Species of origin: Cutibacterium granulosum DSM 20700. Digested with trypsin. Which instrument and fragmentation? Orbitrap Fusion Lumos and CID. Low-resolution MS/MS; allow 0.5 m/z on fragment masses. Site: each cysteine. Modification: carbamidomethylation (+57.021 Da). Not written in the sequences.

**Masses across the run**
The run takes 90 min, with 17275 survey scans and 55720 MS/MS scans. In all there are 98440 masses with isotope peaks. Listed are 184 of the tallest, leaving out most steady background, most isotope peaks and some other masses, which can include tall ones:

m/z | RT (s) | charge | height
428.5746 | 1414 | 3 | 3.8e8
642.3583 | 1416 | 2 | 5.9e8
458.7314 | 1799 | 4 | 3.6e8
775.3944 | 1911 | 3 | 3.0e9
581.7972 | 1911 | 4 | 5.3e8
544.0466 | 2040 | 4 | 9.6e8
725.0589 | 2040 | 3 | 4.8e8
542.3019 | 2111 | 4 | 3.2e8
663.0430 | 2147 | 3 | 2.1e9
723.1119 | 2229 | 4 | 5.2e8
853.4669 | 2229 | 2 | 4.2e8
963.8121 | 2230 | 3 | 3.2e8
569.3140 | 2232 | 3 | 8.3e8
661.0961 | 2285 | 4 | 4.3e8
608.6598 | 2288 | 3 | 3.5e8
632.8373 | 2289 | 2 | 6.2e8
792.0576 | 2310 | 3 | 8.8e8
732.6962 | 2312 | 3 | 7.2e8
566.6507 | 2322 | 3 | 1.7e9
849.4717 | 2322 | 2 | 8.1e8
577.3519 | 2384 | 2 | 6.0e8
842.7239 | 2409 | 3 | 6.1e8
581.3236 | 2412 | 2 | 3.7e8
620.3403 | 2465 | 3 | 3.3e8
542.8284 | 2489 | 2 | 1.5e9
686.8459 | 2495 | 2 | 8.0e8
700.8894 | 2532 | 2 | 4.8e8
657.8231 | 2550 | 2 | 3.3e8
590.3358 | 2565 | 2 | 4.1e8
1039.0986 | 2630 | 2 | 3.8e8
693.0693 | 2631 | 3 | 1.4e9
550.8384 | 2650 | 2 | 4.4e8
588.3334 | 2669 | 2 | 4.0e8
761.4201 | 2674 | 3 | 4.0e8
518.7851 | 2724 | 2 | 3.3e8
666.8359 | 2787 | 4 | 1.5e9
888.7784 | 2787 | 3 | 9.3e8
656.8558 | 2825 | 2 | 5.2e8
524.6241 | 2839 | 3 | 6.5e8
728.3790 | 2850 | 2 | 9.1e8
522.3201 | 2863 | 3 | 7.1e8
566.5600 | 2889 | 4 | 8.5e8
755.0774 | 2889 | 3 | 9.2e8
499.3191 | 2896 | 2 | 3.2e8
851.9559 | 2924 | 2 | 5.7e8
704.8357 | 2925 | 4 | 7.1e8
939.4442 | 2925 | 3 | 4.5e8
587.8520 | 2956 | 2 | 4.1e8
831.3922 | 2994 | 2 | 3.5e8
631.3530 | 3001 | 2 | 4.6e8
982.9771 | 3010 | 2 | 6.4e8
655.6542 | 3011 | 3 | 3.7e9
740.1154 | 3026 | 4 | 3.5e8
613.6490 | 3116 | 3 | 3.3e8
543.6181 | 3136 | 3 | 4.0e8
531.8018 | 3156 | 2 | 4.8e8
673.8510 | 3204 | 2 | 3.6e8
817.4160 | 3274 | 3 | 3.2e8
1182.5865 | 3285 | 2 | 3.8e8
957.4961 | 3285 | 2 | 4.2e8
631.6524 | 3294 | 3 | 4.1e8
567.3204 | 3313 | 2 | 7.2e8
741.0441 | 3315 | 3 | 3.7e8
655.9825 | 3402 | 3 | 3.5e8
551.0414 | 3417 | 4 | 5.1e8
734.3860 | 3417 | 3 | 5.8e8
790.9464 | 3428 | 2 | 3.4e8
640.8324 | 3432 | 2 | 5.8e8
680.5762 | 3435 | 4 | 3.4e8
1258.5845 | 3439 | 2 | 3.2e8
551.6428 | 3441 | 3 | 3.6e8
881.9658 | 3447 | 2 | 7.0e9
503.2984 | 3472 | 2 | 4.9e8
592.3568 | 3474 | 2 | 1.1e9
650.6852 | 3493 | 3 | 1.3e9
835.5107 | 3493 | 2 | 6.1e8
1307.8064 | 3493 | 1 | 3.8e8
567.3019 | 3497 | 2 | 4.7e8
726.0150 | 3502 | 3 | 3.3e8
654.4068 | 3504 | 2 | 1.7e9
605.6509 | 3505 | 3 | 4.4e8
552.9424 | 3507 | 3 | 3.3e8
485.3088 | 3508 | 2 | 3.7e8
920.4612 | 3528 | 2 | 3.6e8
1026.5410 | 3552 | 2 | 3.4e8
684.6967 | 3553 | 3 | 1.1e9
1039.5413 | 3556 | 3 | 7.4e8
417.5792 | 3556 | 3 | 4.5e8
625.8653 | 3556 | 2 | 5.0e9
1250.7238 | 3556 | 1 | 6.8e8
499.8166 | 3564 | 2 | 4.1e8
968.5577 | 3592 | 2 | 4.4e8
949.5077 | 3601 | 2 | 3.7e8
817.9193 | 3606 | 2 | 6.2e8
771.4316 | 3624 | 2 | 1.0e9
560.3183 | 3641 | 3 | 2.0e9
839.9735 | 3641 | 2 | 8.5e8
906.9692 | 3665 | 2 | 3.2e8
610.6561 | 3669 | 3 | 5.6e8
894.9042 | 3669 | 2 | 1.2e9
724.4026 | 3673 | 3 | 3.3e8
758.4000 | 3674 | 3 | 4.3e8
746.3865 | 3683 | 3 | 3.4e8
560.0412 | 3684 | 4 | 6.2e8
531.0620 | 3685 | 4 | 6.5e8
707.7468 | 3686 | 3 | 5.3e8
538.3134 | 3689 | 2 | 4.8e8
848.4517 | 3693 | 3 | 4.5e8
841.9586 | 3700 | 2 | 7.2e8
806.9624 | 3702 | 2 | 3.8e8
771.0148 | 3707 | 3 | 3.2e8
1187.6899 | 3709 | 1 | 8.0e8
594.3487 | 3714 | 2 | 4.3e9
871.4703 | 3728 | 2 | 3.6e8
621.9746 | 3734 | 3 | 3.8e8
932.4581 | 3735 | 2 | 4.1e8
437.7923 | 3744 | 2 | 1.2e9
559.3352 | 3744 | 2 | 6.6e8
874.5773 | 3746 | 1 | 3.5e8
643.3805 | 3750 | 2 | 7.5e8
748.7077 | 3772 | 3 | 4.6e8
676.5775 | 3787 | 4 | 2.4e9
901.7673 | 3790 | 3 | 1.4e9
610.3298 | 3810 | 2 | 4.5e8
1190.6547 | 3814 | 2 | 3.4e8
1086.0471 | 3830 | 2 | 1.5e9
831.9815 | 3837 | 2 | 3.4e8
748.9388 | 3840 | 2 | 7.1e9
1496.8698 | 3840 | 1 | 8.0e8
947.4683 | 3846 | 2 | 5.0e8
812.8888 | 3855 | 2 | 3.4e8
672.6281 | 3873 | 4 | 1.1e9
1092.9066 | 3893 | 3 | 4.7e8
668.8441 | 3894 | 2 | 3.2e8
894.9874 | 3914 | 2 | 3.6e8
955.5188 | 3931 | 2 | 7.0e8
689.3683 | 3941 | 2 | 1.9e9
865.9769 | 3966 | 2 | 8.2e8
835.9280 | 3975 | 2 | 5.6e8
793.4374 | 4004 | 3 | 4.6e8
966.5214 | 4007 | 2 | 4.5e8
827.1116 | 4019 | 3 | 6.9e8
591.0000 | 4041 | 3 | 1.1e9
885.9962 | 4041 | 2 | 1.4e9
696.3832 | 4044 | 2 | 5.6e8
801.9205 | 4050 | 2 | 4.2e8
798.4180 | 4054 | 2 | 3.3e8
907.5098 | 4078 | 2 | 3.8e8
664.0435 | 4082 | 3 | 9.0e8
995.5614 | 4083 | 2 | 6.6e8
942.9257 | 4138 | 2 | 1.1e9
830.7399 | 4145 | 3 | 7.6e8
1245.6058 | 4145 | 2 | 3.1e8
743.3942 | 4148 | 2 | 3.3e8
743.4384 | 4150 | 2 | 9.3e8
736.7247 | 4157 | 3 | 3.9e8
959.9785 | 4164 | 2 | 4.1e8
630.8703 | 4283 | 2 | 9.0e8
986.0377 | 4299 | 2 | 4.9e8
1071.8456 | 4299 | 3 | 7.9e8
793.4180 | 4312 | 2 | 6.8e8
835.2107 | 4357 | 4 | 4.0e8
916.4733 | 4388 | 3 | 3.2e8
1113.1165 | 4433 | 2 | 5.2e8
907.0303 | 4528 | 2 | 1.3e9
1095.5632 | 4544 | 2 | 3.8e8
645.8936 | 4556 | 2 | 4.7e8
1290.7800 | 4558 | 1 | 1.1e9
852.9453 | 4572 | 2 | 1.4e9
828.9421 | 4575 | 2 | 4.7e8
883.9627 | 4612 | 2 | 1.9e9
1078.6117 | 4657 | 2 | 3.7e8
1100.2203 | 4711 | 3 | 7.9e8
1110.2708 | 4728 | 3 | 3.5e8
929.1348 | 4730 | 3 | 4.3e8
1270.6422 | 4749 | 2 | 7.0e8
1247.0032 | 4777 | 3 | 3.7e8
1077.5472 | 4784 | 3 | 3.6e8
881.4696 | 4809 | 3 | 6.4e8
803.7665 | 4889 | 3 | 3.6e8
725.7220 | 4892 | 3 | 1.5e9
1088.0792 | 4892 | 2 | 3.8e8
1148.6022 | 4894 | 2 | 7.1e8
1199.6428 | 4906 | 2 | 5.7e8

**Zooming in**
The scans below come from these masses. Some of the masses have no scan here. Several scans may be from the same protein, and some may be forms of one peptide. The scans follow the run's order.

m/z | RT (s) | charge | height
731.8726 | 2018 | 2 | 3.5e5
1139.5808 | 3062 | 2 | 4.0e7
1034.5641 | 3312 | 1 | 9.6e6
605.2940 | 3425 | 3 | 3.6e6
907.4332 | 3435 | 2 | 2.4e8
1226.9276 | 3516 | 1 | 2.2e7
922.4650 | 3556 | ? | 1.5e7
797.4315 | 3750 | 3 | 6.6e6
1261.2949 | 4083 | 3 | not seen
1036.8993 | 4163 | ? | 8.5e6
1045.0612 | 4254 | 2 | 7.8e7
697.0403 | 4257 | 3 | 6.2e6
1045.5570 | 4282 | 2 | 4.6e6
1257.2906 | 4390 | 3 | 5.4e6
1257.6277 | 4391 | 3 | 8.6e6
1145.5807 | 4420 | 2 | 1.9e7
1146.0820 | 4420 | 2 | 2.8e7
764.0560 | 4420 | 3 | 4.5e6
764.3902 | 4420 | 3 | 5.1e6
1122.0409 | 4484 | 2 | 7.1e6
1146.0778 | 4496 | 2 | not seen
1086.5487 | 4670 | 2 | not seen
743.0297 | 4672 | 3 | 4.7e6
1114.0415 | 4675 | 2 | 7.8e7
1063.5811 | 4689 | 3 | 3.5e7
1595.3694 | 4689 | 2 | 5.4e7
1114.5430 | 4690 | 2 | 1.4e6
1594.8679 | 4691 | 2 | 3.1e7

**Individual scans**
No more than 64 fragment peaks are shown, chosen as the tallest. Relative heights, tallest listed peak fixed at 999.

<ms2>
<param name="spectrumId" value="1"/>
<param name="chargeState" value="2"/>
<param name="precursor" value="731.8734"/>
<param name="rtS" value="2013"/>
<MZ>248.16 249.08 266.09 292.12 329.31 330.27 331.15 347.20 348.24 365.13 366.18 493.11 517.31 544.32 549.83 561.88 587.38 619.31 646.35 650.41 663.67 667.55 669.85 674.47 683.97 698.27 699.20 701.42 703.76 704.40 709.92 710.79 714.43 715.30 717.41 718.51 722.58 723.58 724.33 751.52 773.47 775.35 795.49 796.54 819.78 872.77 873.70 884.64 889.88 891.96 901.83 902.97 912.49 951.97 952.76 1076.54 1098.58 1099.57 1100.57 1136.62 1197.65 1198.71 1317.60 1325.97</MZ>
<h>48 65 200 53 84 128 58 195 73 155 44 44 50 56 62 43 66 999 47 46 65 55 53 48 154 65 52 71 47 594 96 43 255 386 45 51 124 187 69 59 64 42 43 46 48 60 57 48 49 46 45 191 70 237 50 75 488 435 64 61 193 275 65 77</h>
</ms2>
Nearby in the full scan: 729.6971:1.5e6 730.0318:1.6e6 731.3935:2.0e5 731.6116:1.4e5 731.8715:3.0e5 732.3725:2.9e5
Identified fragments: b2-H2O 248.16, b2-NH3 249.08, b2 266.09, b3-H2O 347.20, b3 365.13, b3 M+1 366.18, y9^2 549.83, y5 650.41, prec-H2O^2 722.58, y6 751.52, b7-H2O 795.49, y9 1098.58, y10 1197.65
Peptide: HQVPSYTFDQIK, more likely than not, 80%
Protein: Cell division protein FtsI (H641_06518, U1FAT6), if the peptide is right

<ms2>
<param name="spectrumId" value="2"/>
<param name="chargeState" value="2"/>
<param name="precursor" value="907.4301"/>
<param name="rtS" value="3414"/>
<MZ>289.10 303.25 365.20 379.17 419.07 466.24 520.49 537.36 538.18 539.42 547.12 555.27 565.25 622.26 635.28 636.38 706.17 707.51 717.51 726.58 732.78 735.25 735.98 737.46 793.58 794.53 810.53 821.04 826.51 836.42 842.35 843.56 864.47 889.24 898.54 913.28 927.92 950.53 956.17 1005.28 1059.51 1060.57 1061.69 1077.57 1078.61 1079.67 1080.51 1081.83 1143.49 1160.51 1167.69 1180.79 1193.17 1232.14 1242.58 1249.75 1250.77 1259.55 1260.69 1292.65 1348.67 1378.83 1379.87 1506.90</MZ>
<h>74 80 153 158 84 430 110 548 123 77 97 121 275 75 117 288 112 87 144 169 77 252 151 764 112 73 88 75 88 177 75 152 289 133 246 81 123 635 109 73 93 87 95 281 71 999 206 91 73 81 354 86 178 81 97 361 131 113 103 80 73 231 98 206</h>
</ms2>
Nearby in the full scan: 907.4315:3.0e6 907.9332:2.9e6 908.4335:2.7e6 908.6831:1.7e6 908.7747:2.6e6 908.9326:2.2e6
Identified fragments: b3 365.20, y3 379.17, y8^2 419.07, y4 466.24, y5 537.36, y5 M+1 538.18, b5 565.25, b6 622.26, y6 636.38, b7 735.25, y7 737.46, y8 or a8 836.42, b8 864.47, prec-H2O^2 898.54, y9 950.53, b10-H2O 1059.51, b10 1077.57, b10 M+1 1078.61, y10 1079.67, y10 M+1 1080.51, b11-H2O 1160.51, y12 1249.75, y12 M+1 1250.77, b12-H2O 1259.55, b12-H2O M+1 1260.69, b13 1348.67, y13 1378.83, y13 M+1 1379.87, y15 1506.90
Peptide: FCGAEGIENVTVASGFR, almost certain, 99%
Protein: Thiol peroxidase (tpx, A0A9X5LTQ6)

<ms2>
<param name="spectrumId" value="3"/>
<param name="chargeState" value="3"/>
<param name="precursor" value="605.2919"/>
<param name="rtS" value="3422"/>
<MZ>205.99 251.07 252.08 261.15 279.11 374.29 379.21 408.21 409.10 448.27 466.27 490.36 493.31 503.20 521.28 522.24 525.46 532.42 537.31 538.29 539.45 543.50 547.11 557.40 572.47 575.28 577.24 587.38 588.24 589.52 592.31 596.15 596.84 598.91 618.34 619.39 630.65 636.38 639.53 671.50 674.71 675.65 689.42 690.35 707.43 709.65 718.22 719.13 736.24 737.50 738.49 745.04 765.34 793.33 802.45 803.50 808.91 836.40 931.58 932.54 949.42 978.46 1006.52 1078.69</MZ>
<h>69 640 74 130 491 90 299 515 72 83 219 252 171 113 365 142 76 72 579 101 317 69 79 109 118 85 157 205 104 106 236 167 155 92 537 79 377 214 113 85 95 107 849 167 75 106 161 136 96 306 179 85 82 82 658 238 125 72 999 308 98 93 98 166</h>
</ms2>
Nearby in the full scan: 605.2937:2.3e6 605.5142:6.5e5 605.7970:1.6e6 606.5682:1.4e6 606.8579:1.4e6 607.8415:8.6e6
Same neutral mass as scan 2, in a different charge state and at about the same time. Recurring here: that scan's y3, y4, y5, y6 and y7.
Identified fragments: y3 379.21, a4 408.21, y4-H2O 448.27, y4 466.27, y5 537.31, y5 M+1 538.29, b10^2 539.45, b5-H2O 547.11, y11^2 596.84, y6-H2O 618.34, y6 636.38, b12^2 639.53, a7 707.43, y7 737.50, y7 M+1 738.49, y15-H2O^2 745.04, y8 836.40, b9 978.46
Peptide: FCGAEGIENVTVASGFR, almost certain, 99%
Protein: Thiol peroxidase (tpx, A0A9X5LTQ6)

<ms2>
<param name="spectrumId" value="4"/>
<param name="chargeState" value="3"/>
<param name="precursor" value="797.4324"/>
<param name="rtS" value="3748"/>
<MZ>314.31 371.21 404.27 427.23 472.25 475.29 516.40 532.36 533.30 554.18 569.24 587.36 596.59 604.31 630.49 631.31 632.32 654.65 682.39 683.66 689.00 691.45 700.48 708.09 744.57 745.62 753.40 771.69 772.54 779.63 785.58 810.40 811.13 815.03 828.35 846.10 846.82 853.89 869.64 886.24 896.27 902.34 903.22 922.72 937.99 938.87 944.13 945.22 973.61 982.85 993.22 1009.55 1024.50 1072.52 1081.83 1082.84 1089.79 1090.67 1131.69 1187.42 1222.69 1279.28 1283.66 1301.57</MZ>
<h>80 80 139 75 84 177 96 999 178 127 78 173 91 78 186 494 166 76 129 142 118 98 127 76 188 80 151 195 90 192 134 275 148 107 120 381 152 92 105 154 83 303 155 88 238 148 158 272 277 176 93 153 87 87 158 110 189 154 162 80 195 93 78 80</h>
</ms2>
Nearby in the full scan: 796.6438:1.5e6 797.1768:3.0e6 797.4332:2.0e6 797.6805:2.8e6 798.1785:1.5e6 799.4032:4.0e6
Identified fragments: b3 314.31, y3 371.21, y7^2 404.27, b4-H2O 427.23, b5 516.40, b6 587.36, y11^2 604.31, b7-H2O 682.39, y13^2 689.00, b7 700.48, b8-H2O or y14^2 753.40, y15^2 810.40, y16^2 846.10, y17^2 902.34, y8 922.72, y18^2 937.99, y19^2 973.61, y21^2 1089.79, b13 1283.66
Peptide: VITMAALADQGIVNADTHVVVPR, almost certain, 99%
Protein: Cell division protein FtsI (H641_06518, U1FAT6)

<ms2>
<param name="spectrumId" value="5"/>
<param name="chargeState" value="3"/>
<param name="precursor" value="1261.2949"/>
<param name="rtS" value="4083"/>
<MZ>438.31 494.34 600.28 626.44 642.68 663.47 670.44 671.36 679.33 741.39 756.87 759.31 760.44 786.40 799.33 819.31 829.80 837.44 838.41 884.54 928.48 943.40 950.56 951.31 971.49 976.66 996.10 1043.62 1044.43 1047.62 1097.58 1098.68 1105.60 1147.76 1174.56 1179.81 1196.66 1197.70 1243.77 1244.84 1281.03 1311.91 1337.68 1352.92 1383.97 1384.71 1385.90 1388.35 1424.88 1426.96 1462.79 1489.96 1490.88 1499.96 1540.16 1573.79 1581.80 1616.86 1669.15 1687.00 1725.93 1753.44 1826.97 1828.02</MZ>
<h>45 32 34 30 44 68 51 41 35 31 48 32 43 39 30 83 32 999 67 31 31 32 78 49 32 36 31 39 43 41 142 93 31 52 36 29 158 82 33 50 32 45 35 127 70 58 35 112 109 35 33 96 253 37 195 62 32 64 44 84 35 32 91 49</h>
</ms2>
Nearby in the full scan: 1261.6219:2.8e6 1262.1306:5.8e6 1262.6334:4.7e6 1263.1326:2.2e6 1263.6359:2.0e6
Identified fragments: none made
Peptide: no reliable match

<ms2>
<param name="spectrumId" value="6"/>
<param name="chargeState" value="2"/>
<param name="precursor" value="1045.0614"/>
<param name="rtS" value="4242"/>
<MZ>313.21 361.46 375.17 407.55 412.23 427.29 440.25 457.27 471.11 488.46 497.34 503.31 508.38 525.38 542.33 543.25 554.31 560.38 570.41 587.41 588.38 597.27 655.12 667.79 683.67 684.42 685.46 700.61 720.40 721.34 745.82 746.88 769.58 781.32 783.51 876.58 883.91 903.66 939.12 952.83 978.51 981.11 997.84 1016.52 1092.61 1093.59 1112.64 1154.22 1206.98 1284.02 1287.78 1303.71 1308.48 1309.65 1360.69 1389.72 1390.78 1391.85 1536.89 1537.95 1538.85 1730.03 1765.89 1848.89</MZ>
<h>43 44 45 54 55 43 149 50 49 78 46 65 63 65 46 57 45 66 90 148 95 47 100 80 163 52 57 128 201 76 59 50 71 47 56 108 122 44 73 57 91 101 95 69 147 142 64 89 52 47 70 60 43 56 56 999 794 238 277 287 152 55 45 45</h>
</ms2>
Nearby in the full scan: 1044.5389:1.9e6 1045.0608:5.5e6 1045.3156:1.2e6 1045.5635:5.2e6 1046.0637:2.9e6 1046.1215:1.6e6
Identified fragments: y3 361.46, b4 440.25, a5 525.38, y5-H2O 542.33, y5-NH3 543.25, y5 560.38, b6-NH3 683.67, b6 700.61, y6 720.40, y6 M+1 721.34, a7 769.58, y8 876.58, y17^2 939.12, b9 997.84, y10 1092.61, b10 1112.64, y13 1389.72, y13 M+1 1390.78, y14 1536.89, y14 M+1 1537.95
Peptide: IVLNIFPSIDTGVCAQSVR, almost certain, 99%
Protein: Thiol peroxidase (tpx, A0A9X5LTQ6)

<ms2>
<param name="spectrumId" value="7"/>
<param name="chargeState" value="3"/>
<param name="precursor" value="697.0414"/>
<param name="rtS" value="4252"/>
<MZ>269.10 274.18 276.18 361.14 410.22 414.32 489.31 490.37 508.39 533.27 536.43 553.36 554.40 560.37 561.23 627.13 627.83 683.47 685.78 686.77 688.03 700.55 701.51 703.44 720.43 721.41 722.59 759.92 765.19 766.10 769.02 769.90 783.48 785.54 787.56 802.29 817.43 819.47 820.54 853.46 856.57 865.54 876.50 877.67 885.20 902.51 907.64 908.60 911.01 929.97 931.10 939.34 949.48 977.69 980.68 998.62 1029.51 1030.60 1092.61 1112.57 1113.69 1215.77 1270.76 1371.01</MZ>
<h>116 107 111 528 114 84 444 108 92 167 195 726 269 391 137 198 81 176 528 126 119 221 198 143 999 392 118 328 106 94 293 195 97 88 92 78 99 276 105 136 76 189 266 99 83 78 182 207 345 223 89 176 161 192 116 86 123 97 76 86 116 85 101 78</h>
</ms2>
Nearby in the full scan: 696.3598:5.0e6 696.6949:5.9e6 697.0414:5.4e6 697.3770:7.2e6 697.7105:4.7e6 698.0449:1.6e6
Same neutral mass as scan 6, at another charge and at about the same time. Recurring here: that scan's b6, b10, y3, y5, y6, y8, y10 and y17^2.
Identified fragments: y2 274.18, y3 361.14, y7^2 410.22, y4 489.31, y4 M+1 490.37, b5-NH3 536.43, b5 553.36, b5 M+1 554.40, y5 560.37, y5 M+1 561.23, b12-H2O^2 627.13, b6-NH3 683.47, b13^2 685.78, b6 700.55, y6 720.43, y6 M+1 721.41, y14-H2O^2 759.92, y14^2 769.02, y7-NH3 802.29, y7 819.47, y7 M+1 820.54, y8 876.50, y8 M+1 877.67, b17^2 908.60, y17^2 939.34, y10 1092.61, b10 1112.57, b12 1270.76
Peptide: IVLNIFPSIDTGVCAQSVR, almost certain, 99%
Protein: Thiol peroxidase (tpx, A0A9X5LTQ6)

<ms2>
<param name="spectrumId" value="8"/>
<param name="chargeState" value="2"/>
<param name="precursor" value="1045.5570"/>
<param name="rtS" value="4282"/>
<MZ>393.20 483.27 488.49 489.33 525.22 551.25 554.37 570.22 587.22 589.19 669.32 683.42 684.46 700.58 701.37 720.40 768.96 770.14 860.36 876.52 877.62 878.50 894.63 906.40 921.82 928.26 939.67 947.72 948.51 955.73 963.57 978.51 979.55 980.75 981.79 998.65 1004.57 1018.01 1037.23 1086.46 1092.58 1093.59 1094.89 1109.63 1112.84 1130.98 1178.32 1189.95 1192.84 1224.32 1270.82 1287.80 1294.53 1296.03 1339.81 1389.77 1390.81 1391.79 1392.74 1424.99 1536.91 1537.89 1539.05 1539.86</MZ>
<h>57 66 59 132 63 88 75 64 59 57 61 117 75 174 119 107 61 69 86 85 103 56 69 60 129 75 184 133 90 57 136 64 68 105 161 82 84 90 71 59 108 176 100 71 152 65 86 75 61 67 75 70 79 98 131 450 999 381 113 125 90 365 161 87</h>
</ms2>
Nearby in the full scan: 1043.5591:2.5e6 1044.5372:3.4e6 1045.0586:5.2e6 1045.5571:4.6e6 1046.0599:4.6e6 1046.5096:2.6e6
Against scan 6, this peptide measures about 0.99 Da heavier. Recurring here: that scan's y6, y8, y10, y13 and y14.
Identified fragments: y4 489.33, b5 554.37, b6-H2O 683.42, y6 720.40, y14^2 768.96, y8 876.52, y17^2 939.67, b9 998.65, y10 1092.58, y13 1389.77, y14 1536.91
Peptide: IVLN(+0.98)IFPSIDTGVCAQSVR, about even, 55% or IVLNIFPSIDTGVCAQ(+0.98)SVR, less likely, 10% or IVLNIFPSIDTGVCAQSVR as its M+1 isotope, less likely, 5%
Protein: Thiol peroxidase (tpx, A0A9X5LTQ6), if the peptide is right

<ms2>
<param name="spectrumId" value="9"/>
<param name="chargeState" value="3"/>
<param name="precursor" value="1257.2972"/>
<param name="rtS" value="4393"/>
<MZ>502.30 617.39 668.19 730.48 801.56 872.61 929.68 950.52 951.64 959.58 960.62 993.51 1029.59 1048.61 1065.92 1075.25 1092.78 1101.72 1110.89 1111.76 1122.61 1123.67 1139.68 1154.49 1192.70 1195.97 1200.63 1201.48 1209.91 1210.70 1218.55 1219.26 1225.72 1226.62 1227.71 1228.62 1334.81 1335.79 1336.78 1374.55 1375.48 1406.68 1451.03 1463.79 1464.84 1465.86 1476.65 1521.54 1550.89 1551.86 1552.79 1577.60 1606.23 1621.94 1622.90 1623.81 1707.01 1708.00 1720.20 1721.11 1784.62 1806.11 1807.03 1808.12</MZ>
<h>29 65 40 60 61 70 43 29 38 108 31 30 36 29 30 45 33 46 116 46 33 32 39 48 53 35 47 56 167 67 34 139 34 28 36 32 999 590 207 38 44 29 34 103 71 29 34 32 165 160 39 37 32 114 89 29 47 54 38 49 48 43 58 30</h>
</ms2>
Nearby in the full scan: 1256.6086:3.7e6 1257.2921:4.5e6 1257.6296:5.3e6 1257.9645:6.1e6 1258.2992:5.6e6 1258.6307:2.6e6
Identified fragments: y6 617.39, y7 730.48, y8 801.56, y9 872.61, y10 959.58, y10 M+1 960.62, b10 1029.59, b20^2 1075.25, b21-H2O^2 1101.72, b21^2 1110.89, y11 1122.61, b23-H2O^2 1209.91, b12 1227.71, b12 M+1 1228.62, y13 1334.81, y13 M+1 1335.79, y14 1463.79, y14 M+1 1464.84, y15 1550.89, y15 M+1 1551.86, b30^2 1577.60, y16 1621.94, y16 M+1 1622.90, b16 1707.01, b16 M+1 1708.00, b17 1806.11, b17 M+1 1807.03
Peptide: SIVVLDEDGTVVHTQLVDDIASEPDYSAALDAVQGK, almost certain, 99%
Protein: Thiol peroxidase (tpx, A0A9X5LTQ6)

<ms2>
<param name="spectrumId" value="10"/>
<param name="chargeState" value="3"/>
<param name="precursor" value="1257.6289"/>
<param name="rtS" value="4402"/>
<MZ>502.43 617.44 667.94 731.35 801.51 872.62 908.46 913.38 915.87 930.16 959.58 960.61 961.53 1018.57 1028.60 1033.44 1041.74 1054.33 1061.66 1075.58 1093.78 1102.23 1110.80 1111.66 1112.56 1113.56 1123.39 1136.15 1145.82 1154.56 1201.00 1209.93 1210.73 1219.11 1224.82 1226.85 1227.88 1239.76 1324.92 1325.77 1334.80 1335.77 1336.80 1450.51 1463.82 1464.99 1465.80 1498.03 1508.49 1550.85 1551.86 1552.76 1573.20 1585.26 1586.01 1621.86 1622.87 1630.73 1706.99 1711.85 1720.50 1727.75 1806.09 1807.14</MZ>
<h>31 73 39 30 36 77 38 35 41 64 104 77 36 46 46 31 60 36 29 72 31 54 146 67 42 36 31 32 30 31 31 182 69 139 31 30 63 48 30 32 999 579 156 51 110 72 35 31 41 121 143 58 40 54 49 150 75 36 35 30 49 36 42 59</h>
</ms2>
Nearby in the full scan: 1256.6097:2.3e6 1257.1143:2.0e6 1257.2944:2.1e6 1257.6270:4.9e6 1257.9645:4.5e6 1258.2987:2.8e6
Compared with scan 9, this peptide measures about 1.00 Da heavier. Shared peaks include that scan's y6, y8, y9, y10, y13, y14, y15 and y16.
Identified fragments: y5 502.43, y6 617.44, y13^2 667.94, y8 801.51, y9 872.62, y10 959.58, y10 M+1 960.61, b20^2 1075.58, b11-H2O or b21^2 1110.80, b23^2 1219.11, b12 1227.88, y13 1334.80, y13 M+1 1335.77, b27^2 1450.51, y14 1463.82, y14 M+1 1464.99, y29^2 1508.49, y15 1550.85, y15 M+1 1551.86, y16 1621.86, y16 M+1 1622.87, b33^2 1720.50, b17 1807.14
Peptide: SIVVLDEDGTVVHTQ(+0.98)LVDDIASEPDYSAALDAVQGK, more likely than not, 70%
Protein: Thiol peroxidase (tpx, A0A9X5LTQ6), if the peptide is right

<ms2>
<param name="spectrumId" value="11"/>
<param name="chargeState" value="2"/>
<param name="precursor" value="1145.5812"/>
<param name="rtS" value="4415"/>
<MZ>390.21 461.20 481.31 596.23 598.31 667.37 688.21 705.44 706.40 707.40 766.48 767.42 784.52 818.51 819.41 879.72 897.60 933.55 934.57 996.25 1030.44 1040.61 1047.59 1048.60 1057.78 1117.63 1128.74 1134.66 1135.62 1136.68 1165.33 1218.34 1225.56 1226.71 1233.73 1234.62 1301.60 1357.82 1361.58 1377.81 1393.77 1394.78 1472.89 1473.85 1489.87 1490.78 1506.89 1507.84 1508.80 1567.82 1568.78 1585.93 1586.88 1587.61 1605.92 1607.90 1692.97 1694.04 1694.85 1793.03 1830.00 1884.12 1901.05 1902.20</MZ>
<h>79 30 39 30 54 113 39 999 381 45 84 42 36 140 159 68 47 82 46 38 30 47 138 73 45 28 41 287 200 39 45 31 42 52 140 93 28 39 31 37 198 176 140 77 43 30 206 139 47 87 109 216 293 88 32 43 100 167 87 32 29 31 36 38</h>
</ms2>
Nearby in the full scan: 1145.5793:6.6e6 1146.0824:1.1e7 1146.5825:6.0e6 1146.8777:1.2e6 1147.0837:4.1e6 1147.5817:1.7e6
Identified fragments: y3 390.21, y4 461.20, b6-H2O 481.31, b7 598.31, b8-H2O 667.37, y6 705.44, y6 M+1 706.40, b9-H2O 766.48, b9-H2O M+1 767.42, b9 784.52, y7 818.51, b10-H2O 879.72, b10 897.60, y8 933.55, y8 M+1 934.57, b11-NH3 1040.61, y9 1047.59, y9 M+1 1048.60, b11 1057.78, y10-NH3 1117.63, a12 1128.74, y10 1134.66, y10 M+1 1135.62, b13-NH3 1226.71, y11 1233.73, y11 M+1 1234.62, b14 1357.82, y12 1393.77, y12 M+1 1394.78, b15 1472.89, b15 M+1 1473.85, y13-NH3 1489.87, y13-NH3 M+1 1490.78, y13 1506.89, y13 M+1 1507.84, b16-H2O 1567.82, b16-NH3 1568.78, b16 1585.93, y14 1605.92, y15 1692.97, b18 1830.00, b19-NH3 1884.12, b19 1901.05, b19 M+1 1902.20
Peptide: AAGLDAVSVLCVSNDLPFAQSR, almost certain, 99%
Protein: Thiol peroxidase (tpx, A0A9X5LTQ6)

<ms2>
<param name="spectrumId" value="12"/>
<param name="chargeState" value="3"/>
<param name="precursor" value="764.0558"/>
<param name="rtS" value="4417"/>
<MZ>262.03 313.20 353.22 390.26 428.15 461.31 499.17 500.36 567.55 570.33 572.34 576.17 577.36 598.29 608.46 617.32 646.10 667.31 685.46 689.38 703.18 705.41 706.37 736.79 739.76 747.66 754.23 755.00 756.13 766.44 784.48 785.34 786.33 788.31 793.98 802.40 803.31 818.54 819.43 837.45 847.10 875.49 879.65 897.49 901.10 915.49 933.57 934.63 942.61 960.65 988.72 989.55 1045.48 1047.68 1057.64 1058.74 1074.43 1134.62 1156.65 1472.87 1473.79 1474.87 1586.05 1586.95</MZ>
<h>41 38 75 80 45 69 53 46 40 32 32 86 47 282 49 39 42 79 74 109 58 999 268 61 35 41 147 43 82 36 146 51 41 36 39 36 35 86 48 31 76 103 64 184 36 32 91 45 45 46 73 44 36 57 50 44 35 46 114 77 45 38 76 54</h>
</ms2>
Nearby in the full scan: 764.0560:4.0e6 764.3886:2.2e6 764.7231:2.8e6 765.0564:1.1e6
Same neutral mass as scan 11, in a different charge state and at about the same time. The peaks in common include that scan's b15, y3, y4, y6, y7, y8, y9 and y10.
Identified fragments: b4 313.20, y6^2 353.22, y3 390.26, b5 428.15, y4 461.31, b6 499.17, b7 598.29, y11^2 617.32, b8-H2O 667.31, b8 685.46, y6 705.41, y6 M+1 706.37, y13^2 754.23, b9-H2O 766.44, b9 784.48, b9 M+1 785.34, y7 818.54, y7 M+1 819.43, y15^2 847.10, b10 897.49, y8 933.57, y8 M+1 934.63, y9 1047.68, b11 1057.64, y10 1134.62, b12 1156.65, b15 1472.87, b15 M+1 1473.79
Peptide: AAGLDAVSVLCVSNDLPFAQSR, almost certain, 99%
Protein: Thiol peroxidase (tpx, A0A9X5LTQ6)

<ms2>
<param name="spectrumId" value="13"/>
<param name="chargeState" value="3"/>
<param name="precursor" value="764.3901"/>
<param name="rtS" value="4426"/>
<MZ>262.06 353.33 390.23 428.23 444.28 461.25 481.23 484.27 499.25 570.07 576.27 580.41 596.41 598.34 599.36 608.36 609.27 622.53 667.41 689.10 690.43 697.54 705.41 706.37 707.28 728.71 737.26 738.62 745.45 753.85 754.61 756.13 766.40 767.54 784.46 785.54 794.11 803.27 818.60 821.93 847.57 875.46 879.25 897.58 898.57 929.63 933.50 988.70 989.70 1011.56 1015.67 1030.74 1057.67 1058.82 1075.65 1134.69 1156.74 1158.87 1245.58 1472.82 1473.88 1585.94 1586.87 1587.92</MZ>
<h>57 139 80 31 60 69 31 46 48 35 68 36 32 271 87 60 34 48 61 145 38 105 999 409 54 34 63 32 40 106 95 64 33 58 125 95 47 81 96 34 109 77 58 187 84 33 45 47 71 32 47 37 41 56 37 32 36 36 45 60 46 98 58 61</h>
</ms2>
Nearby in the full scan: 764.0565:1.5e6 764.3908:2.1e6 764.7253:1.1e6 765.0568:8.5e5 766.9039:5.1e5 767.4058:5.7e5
Identified fragments: y2 262.06, y6^2 353.33, y3 390.23, b5 428.23, y4-NH3 444.28, y4 461.25, b6-H2O 481.23, b6 499.25, b7-H2O 580.41, b7 598.34, b7 M+1 599.36, y5 608.36, b13^2 622.53, b8-H2O 667.41, y12-NH3^2 689.10, y12^2 697.54, y6 705.41, y6 M+1 706.37, y13^2 753.85, b9-H2O 766.40, b9 784.46, y14^2 803.27, y7 818.60, b10 897.58, b10 M+1 898.57, y8 933.50, y18^2 989.70, b11 1057.67, y10 1134.69, b12 1156.74, b15 1472.82, b15 M+1 1473.88, b16 1585.94, b16 M+1 1586.87
Peptide: AAGLDAVSVLCVSNDLPFAQSR as its M+1 isotope, highly likely, 95%
Protein: Thiol peroxidase (tpx, A0A9X5LTQ6)

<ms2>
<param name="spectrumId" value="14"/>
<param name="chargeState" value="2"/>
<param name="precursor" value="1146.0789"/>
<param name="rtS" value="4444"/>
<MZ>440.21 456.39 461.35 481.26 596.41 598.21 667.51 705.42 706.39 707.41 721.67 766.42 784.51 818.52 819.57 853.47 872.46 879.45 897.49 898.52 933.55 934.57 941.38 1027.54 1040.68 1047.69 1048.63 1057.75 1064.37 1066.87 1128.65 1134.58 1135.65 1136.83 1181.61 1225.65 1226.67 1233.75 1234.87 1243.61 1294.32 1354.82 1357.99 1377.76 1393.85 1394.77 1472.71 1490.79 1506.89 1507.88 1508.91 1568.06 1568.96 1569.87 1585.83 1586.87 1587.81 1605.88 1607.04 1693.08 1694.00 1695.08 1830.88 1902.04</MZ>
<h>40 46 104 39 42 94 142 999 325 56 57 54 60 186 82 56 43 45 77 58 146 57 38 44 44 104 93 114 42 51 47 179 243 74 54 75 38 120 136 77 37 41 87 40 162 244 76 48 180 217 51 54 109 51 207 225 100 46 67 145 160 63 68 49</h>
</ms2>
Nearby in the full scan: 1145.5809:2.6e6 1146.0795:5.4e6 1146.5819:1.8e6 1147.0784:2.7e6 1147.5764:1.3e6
Identified fragments: y4 461.35, b6-H2O 481.26, b7 598.21, b8-H2O 667.51, y6 705.42, y6 M+1 706.39, b9-H2O 766.42, b9 784.51, y7 818.52, y7 M+1 819.57, b10-H2O 879.45, b10 897.49, y8 933.55, y8 M+1 934.57, y9 1047.69, b11 1057.75, a12 1128.65, y10 1134.58, b13-H2O 1225.65, b13-H2O M+1 1226.67, y11 1233.75, b13 1243.61, b14 1357.99, y12 1393.85, b15 1472.71, y13 1506.89, b16-H2O 1568.06, b16-NH3 1568.96, b16-NH3 M+1 1569.87, b16 1585.83, b16 M+1 1586.87, y14 1605.88, y15 1693.08, y15 M+1 1694.00
Peptide: AAGLDAVSVLCVSNDLPFAQSR as its M+1 isotope, more likely than not, 80% or AAGLDAVSVLCVSN(+0.98)DLPFAQSR, less likely, 15%
Protein: Thiol peroxidase (tpx, A0A9X5LTQ6)

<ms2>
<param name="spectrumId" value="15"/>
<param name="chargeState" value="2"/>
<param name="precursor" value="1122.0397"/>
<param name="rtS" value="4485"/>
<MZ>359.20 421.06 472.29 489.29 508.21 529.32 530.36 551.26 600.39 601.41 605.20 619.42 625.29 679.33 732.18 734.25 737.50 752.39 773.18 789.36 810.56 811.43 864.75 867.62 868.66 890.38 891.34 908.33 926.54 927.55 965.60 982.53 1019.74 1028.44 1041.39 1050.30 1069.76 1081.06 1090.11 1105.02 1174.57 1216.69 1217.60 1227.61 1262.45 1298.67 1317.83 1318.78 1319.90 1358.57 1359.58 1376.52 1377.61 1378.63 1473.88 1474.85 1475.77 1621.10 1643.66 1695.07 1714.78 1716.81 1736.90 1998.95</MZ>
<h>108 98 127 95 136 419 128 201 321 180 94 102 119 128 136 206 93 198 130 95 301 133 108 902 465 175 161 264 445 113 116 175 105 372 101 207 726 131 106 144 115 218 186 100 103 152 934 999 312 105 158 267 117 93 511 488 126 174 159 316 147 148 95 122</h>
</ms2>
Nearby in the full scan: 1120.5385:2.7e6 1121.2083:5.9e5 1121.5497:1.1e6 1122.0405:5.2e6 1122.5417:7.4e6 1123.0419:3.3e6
Identified fragments: y3 359.20, y4 472.29, b5 508.21, y5 529.32, y5 M+1 530.36, y6 600.39, b6-H2O 605.20, y15^2 737.50, b7-H2O 752.39, y8 810.56, y8 M+1 811.43, y9 867.62, y9 M+1 868.66, b9-H2O 908.33, b9 926.54, b9 M+1 927.55, y10-NH3 965.60, y10 982.53, y20^2 1028.44, y11 1069.76, b11 1174.57, y12 1216.69, y12 M+1 1217.60, y13 1317.83, b13-H2O 1358.57, b13 1376.52, b13 M+1 1377.61, y15 1473.88, y15 M+1 1474.85, y16 1621.10, b16 1643.66, b17 1714.78
Peptide: STFGDDFGVTM(+15.99)SDGPLAGLLAR, almost certain, 99%
Protein: Thiol peroxidase (tpx, A0A9X5LTQ6)

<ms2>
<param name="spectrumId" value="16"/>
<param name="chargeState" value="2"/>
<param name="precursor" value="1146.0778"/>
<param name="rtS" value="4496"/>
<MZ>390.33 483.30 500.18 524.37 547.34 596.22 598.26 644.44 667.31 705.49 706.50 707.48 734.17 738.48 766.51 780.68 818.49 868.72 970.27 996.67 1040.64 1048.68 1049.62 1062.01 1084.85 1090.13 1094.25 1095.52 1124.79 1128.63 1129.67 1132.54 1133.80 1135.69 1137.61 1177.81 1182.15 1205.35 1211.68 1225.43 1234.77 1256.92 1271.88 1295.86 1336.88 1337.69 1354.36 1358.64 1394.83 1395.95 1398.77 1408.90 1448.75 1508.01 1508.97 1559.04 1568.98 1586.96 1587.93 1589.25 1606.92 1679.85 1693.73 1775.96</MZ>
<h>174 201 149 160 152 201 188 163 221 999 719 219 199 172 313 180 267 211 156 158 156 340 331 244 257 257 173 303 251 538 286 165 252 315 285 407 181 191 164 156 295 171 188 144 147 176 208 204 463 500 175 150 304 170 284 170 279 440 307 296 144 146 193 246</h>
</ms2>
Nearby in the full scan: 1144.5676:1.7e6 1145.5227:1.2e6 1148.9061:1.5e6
Against scan 11, the neutral mass is about 0.99 Da heavier. The peaks in common include scan 11's y3, y6 and y7.
Identified fragments: y3 390.33, y6 705.49, b9-H2O 766.51, y7 818.49, y9 1048.68, y10 1135.69, y11 1234.77, y12 1394.83, y12 M+1 1395.95, y13 1508.01, b16-H2O 1568.98, b16 1586.96, b16 M+1 1587.93, y14 1606.92, y16-NH3 1775.96
Peptide: AAGLDAVSVLCVSN(+0.98)DLPFAQSR, almost certain, 98%
Protein: Thiol peroxidase (tpx, A0A9X5LTQ6)

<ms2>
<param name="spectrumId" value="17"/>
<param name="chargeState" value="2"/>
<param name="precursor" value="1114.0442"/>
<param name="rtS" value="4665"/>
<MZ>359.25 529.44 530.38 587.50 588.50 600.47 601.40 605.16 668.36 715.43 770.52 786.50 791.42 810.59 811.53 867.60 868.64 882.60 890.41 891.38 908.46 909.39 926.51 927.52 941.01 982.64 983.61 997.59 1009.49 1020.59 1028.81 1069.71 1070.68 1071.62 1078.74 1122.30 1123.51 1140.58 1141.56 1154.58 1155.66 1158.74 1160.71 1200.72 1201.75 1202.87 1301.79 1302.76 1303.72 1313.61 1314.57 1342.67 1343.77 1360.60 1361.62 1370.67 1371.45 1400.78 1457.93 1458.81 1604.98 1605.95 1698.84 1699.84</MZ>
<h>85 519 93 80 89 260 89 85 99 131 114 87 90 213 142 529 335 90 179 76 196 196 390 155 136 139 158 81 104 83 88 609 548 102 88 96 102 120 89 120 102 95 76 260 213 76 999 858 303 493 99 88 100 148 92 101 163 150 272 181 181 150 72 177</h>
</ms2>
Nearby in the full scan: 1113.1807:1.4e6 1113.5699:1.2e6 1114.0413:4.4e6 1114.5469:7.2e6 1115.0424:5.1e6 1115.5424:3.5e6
Relative to scan 15, this peptide measures about 15.99 Da lighter. Shared peaks include scan 15's b9, y3, y5, y6, y8, y9, y10 and y11. Moved by the same mass: scan 15's b13 to 1360.60, b17 to 1698.84, y12 to 1200.72, y13 to 1301.79, y15 to 1457.93.
Identified fragments: y3 359.25, y5 529.44, y5 M+1 530.38, y6 600.47, y6 M+1 601.40, b7 770.52, y8 810.59, y8 M+1 811.53, y9 867.60, y9 M+1 868.64, b9-H2O 908.46, b9 926.51, b9 M+1 927.52, y10 982.64, b10-H2O 1009.49, y11 1069.71, b11-H2O 1140.58, b11-H2O M+1 1141.56, y12 1200.72, y12 M+1 1201.75, y13 1301.79, y13 M+1 1302.76, b13-H2O 1342.67, b13 1360.60, b13 M+1 1361.62, y14 1400.78, y15 1457.93, y15 M+1 1458.81, y16 1604.98, y16 M+1 1605.95, b17 1698.84
Peptide: STFGDDFGVTMSDGPLAGLLAR, almost certain, 99%
Protein: Thiol peroxidase (tpx, A0A9X5LTQ6)

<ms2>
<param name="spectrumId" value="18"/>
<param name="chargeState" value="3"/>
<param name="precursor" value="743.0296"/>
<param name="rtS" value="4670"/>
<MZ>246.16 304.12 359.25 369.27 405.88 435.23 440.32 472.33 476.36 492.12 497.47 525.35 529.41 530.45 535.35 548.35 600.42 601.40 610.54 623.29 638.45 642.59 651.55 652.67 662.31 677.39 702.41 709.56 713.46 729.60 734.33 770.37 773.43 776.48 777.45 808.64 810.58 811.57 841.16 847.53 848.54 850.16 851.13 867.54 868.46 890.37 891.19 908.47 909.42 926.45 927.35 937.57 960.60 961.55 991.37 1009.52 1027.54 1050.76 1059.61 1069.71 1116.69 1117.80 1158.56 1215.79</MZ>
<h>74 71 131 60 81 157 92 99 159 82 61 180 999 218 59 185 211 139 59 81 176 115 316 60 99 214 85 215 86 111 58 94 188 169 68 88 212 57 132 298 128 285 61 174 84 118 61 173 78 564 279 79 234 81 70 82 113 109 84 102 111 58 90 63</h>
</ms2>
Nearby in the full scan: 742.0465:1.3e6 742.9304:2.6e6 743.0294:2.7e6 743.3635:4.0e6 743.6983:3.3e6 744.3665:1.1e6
The same neutral mass as scan 17, in a different charge state and at about the same time. Shared peaks include that scan's b7, b9, y3, y5, y6, y8, y9 and y11.
Identified fragments: y2 246.16, y3 359.25, y8^2 405.88, y4 472.33, y5 529.41, y5 M+1 530.45, y11^2 535.35, y6 600.42, b6 623.29, y13^2 651.55, b14^2 709.56, y7 713.46, y15^2 729.60, b7 770.37, y8 810.58, y8 M+1 811.57, b17^2 850.16, y9 867.54, y9 M+1 868.46, b9 926.45, b9 M+1 927.35, y19-H2O^2 937.57, b20^2 991.37, b10-H2O 1009.52, y11 1069.71, b11 1158.56
Peptide: STFGDDFGVTMSDGPLAGLLAR, almost certain, 99%
Protein: Thiol peroxidase (tpx, A0A9X5LTQ6)

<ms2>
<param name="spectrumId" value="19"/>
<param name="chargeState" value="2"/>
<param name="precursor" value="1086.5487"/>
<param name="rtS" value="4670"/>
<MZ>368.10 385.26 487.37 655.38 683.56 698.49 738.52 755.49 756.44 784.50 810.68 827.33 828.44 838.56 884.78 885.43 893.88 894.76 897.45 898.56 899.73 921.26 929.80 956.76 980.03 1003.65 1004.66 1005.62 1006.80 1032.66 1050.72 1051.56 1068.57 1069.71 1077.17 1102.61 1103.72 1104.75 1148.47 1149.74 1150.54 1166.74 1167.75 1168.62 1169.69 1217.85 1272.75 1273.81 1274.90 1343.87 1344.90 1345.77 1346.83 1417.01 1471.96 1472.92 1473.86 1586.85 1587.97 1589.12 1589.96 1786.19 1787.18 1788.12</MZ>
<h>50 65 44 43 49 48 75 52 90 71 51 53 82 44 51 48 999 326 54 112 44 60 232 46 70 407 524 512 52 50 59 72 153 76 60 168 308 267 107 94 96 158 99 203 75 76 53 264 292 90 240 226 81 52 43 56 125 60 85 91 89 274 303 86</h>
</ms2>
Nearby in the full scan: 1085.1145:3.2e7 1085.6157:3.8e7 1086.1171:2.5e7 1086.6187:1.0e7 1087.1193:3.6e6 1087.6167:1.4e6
Identified fragments: none made
Peptide: no peptide assigned

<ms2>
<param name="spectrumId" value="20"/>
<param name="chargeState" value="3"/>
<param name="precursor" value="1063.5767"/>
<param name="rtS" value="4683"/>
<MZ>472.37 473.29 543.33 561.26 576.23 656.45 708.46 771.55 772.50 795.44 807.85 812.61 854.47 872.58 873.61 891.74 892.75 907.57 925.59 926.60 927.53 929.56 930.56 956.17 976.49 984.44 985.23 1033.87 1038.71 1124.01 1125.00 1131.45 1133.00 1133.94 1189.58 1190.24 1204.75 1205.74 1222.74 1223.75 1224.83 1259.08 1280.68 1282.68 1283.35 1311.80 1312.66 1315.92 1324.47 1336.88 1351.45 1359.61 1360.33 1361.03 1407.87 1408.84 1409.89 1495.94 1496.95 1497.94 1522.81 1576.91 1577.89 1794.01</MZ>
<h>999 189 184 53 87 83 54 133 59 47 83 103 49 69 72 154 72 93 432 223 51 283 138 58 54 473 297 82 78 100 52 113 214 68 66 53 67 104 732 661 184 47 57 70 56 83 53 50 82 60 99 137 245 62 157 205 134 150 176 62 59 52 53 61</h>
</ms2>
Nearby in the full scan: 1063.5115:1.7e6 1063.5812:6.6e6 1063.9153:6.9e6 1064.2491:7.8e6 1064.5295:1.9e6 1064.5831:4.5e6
Identified fragments: y4 472.37, y4 M+1 473.29, y5 543.33, y6 656.45, y7 771.55, y7 M+1 772.50, y15^2 807.85, b9 812.61, y8-H2O 854.47, y8 872.58, y17^2 891.74, b10-H2O 907.57, b10 925.59, b10 M+1 926.60, y9 929.56, y9 M+1 930.56, y19^2 984.44, y20^2 1033.87, y22^2 1133.00, b13-H2O 1204.75, b13-NH3 1205.74, b13 1222.74, b13 M+1 1223.75, b28^2 1359.61, b15 1407.87
Peptide: GAPVTTVGELPTVGQPAPIFDLVGTDLAPVTR, highly likely, 90%
Protein: Thiol peroxidase (tpx, A0A9X5LTQ6)

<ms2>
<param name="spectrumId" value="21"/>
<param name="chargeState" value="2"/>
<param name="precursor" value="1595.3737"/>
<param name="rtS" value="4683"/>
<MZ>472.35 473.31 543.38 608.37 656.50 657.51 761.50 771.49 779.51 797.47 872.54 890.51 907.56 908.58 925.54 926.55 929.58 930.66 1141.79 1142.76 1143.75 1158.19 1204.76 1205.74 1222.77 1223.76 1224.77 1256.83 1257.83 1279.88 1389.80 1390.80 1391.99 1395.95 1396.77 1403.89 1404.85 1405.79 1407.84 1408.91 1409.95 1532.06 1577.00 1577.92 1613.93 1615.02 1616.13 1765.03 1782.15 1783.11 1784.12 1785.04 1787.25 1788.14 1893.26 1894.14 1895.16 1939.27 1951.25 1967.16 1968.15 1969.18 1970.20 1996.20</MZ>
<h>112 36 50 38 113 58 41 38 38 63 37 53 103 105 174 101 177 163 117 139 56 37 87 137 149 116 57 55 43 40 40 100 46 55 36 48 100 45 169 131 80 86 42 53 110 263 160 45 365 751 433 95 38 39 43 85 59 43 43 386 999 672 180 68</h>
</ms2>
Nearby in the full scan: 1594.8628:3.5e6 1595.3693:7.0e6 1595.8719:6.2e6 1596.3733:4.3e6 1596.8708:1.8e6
Identified fragments: y4 472.35, y4 M+1 473.31, y5 543.38, b7-H2O 608.37, y6 656.50, y6 M+1 657.51, y7 771.49, y8 872.54, b10-H2O 907.56, b10-NH3 908.58, b10 925.54, b10 M+1 926.55, y9 929.58, y11 1141.79, b13-H2O 1204.76, b13-NH3 1205.74, b13 1222.77, b13 M+1 1223.76, y12 1256.83, y12 M+1 1257.83, b14 1279.88, b15-H2O 1389.80, b15-NH3 1390.80, b15-NH3 M+1 1391.99, y13 1403.89, b15 1407.84, b15 M+1 1408.91, y15 1613.93, y17-NH3 1765.03, y17 1782.15, y19 1967.16
Peptide: GAPVTTVGELPTVGQPAPIFDLVGTDLAPVTR as its M+1 isotope, highly likely, 85% or GAPVTTVGELPTVGQ(+0.98)PAPIFDLVGTDLAPVTR, less likely, 5%
Protein: Thiol peroxidase (tpx, A0A9X5LTQ6)

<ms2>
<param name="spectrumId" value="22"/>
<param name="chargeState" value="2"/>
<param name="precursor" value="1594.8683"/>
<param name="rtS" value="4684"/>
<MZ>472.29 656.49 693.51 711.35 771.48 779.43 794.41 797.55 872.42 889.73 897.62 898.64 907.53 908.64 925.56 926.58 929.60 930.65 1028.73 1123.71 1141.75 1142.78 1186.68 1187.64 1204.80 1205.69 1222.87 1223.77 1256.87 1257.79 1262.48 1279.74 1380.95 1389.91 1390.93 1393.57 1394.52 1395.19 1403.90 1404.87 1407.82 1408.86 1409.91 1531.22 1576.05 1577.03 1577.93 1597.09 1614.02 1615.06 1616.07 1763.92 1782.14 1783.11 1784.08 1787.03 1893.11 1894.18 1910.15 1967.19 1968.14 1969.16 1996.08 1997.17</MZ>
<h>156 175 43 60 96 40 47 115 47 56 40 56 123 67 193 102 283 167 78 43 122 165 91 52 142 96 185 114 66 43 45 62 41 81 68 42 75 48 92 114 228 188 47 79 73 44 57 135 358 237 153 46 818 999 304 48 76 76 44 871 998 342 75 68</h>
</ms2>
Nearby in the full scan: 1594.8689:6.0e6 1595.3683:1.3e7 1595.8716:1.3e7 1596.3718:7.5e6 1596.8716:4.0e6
Same neutral mass as scan 20, in a different charge state and at about the same time. The peaks in common include that scan's b10, b13, b15, y4, y6, y7, y8 and y9.
Identified fragments: y4 472.29, y6 656.49, y7 771.48, b9-H2O 794.41, y8 872.42, a10 897.62, b10-H2O 907.53, b10-H2O M+1 908.64, b10 925.56, b10 M+1 926.58, y9 929.60, y9 M+1 930.65, y10 1028.73, y11 1141.75, b13-H2O 1204.80, b13-H2O M+1 1205.69, b13 1222.87, b13 M+1 1223.77, y12 1256.87, y12 M+1 1257.79, b14 1279.74, b15-H2O 1389.91, y13 1403.90, b15 1407.82, b15 M+1 1408.86, y30^2 1531.22, b17 1576.05, b17 M+1 1577.03, y15 1614.02, y15 M+1 1615.06, y17-H2O 1763.92, y17 1782.14, y17 M+1 1783.11, y18-NH3 1893.11, y18-NH3 M+1 1894.18, y18 1910.15, y19 1967.19, y19 M+1 1968.14
Peptide: GAPVTTVGELPTVGQPAPIFDLVGTDLAPVTR, almost certain, 99%
Protein: Thiol peroxidase (tpx, A0A9X5LTQ6)

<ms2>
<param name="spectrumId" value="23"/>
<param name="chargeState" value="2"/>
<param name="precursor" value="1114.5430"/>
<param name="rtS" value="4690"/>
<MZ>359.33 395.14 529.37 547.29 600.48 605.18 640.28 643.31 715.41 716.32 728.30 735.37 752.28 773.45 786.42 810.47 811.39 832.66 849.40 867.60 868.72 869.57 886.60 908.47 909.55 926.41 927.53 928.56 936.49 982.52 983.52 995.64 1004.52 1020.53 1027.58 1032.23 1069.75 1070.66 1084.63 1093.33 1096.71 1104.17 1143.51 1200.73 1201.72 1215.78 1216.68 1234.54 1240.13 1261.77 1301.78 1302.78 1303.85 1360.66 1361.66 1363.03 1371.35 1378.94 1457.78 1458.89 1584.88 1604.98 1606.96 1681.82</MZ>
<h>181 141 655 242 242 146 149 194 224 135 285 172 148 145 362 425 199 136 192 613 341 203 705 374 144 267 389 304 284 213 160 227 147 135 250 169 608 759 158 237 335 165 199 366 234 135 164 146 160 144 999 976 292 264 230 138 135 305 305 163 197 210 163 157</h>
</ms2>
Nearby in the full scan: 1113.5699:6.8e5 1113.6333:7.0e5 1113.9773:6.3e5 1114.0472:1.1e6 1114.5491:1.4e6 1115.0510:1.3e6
Identified fragments: y3 359.33, y5 529.37, y6 600.48, b6-H2O 605.18, b7-H2O 752.28, y8 810.47, y8 M+1 811.39, y9 867.60, y9 M+1 868.72, b9-H2O 908.47, b9-H2O M+1 909.55, b9 926.41, y10 982.52, y10 M+1 983.52, b10 1027.58, y11 1069.75, y21^2 1070.66, y12 1200.73, y12 M+1 1201.72, y13 1301.78, y13 M+1 1302.78, b13 1360.66, b13 M+1 1361.66, y15 1457.78, y15 M+1 1458.89, y16 1604.98
Peptide: STFGDDFGVTMSDGPLAGLLAR as its M+1 isotope, almost certain, 99%
Protein: Thiol peroxidase (tpx, A0A9X5LTQ6)

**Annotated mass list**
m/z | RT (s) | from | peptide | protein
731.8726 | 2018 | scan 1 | HQVPSYTFDQIK (uncertain) | Cell division protein FtsI (U1FAT6), if the peptide is right
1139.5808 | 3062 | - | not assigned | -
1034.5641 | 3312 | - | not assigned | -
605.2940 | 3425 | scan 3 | FCGAEGIENVTVASGFR | tpx
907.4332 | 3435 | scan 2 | FCGAEGIENVTVASGFR | tpx
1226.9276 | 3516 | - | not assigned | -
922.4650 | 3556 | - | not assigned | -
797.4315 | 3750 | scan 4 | VITMAALADQGIVNADTHVVVPR | Cell division protein FtsI (U1FAT6)
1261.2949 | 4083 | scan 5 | not assigned | -
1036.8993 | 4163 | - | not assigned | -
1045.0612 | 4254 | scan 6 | IVLNIFPSIDTGVCAQSVR | tpx
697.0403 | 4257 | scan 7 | IVLNIFPSIDTGVCAQSVR | tpx
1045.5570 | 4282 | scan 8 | IVLN(+0.98)IFPSIDTGVCAQSVR (uncertain) | tpx, if the peptide is right
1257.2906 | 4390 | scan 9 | SIVVLDEDGTVVHTQLVDDIASEPDYSAALDAVQGK | tpx
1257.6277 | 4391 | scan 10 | SIVVLDEDGTVVHTQ(+0.98)LVDDIASEPDYSAALDAVQGK (uncertain) | tpx, if the peptide is right
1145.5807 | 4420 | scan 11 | AAGLDAVSVLCVSNDLPFAQSR | tpx
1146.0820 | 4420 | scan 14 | AAGLDAVSVLCVSNDLPFAQSR as its M+1 isotope (uncertain) | tpx
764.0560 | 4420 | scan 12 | AAGLDAVSVLCVSNDLPFAQSR | tpx
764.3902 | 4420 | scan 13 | AAGLDAVSVLCVSNDLPFAQSR as its M+1 isotope | tpx
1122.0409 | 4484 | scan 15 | STFGDDFGVTM(+15.99)SDGPLAGLLAR | tpx
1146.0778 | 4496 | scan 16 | AAGLDAVSVLCVSN(+0.98)DLPFAQSR | tpx
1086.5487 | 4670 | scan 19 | not assigned | -
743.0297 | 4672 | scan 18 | STFGDDFGVTMSDGPLAGLLAR | tpx
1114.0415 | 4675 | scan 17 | STFGDDFGVTMSDGPLAGLLAR | tpx
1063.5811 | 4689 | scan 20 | GAPVTTVGELPTVGQPAPIFDLVGTDLAPVTR | tpx
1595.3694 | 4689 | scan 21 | GAPVTTVGELPTVGQPAPIFDLVGTDLAPVTR as its M+1 isotope | tpx
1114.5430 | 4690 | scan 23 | STFGDDFGVTMSDGPLAGLLAR as its M+1 isotope | tpx
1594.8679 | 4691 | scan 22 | GAPVTTVGELPTVGQPAPIFDLVGTDLAPVTR | tpx

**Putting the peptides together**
- Scans 2, 3, 6, 7, 9, 11, 12, 13, 14, 15, 16, 17, 18, 20, 21, 22 and 23: 6 peptides of Thiol peroxidase (tpx, A0A9X5LTQ6). These scans cover residues 8-39, 46-64 and 70-166 of its 166 residues. Scans 8 and 10 may belong here too.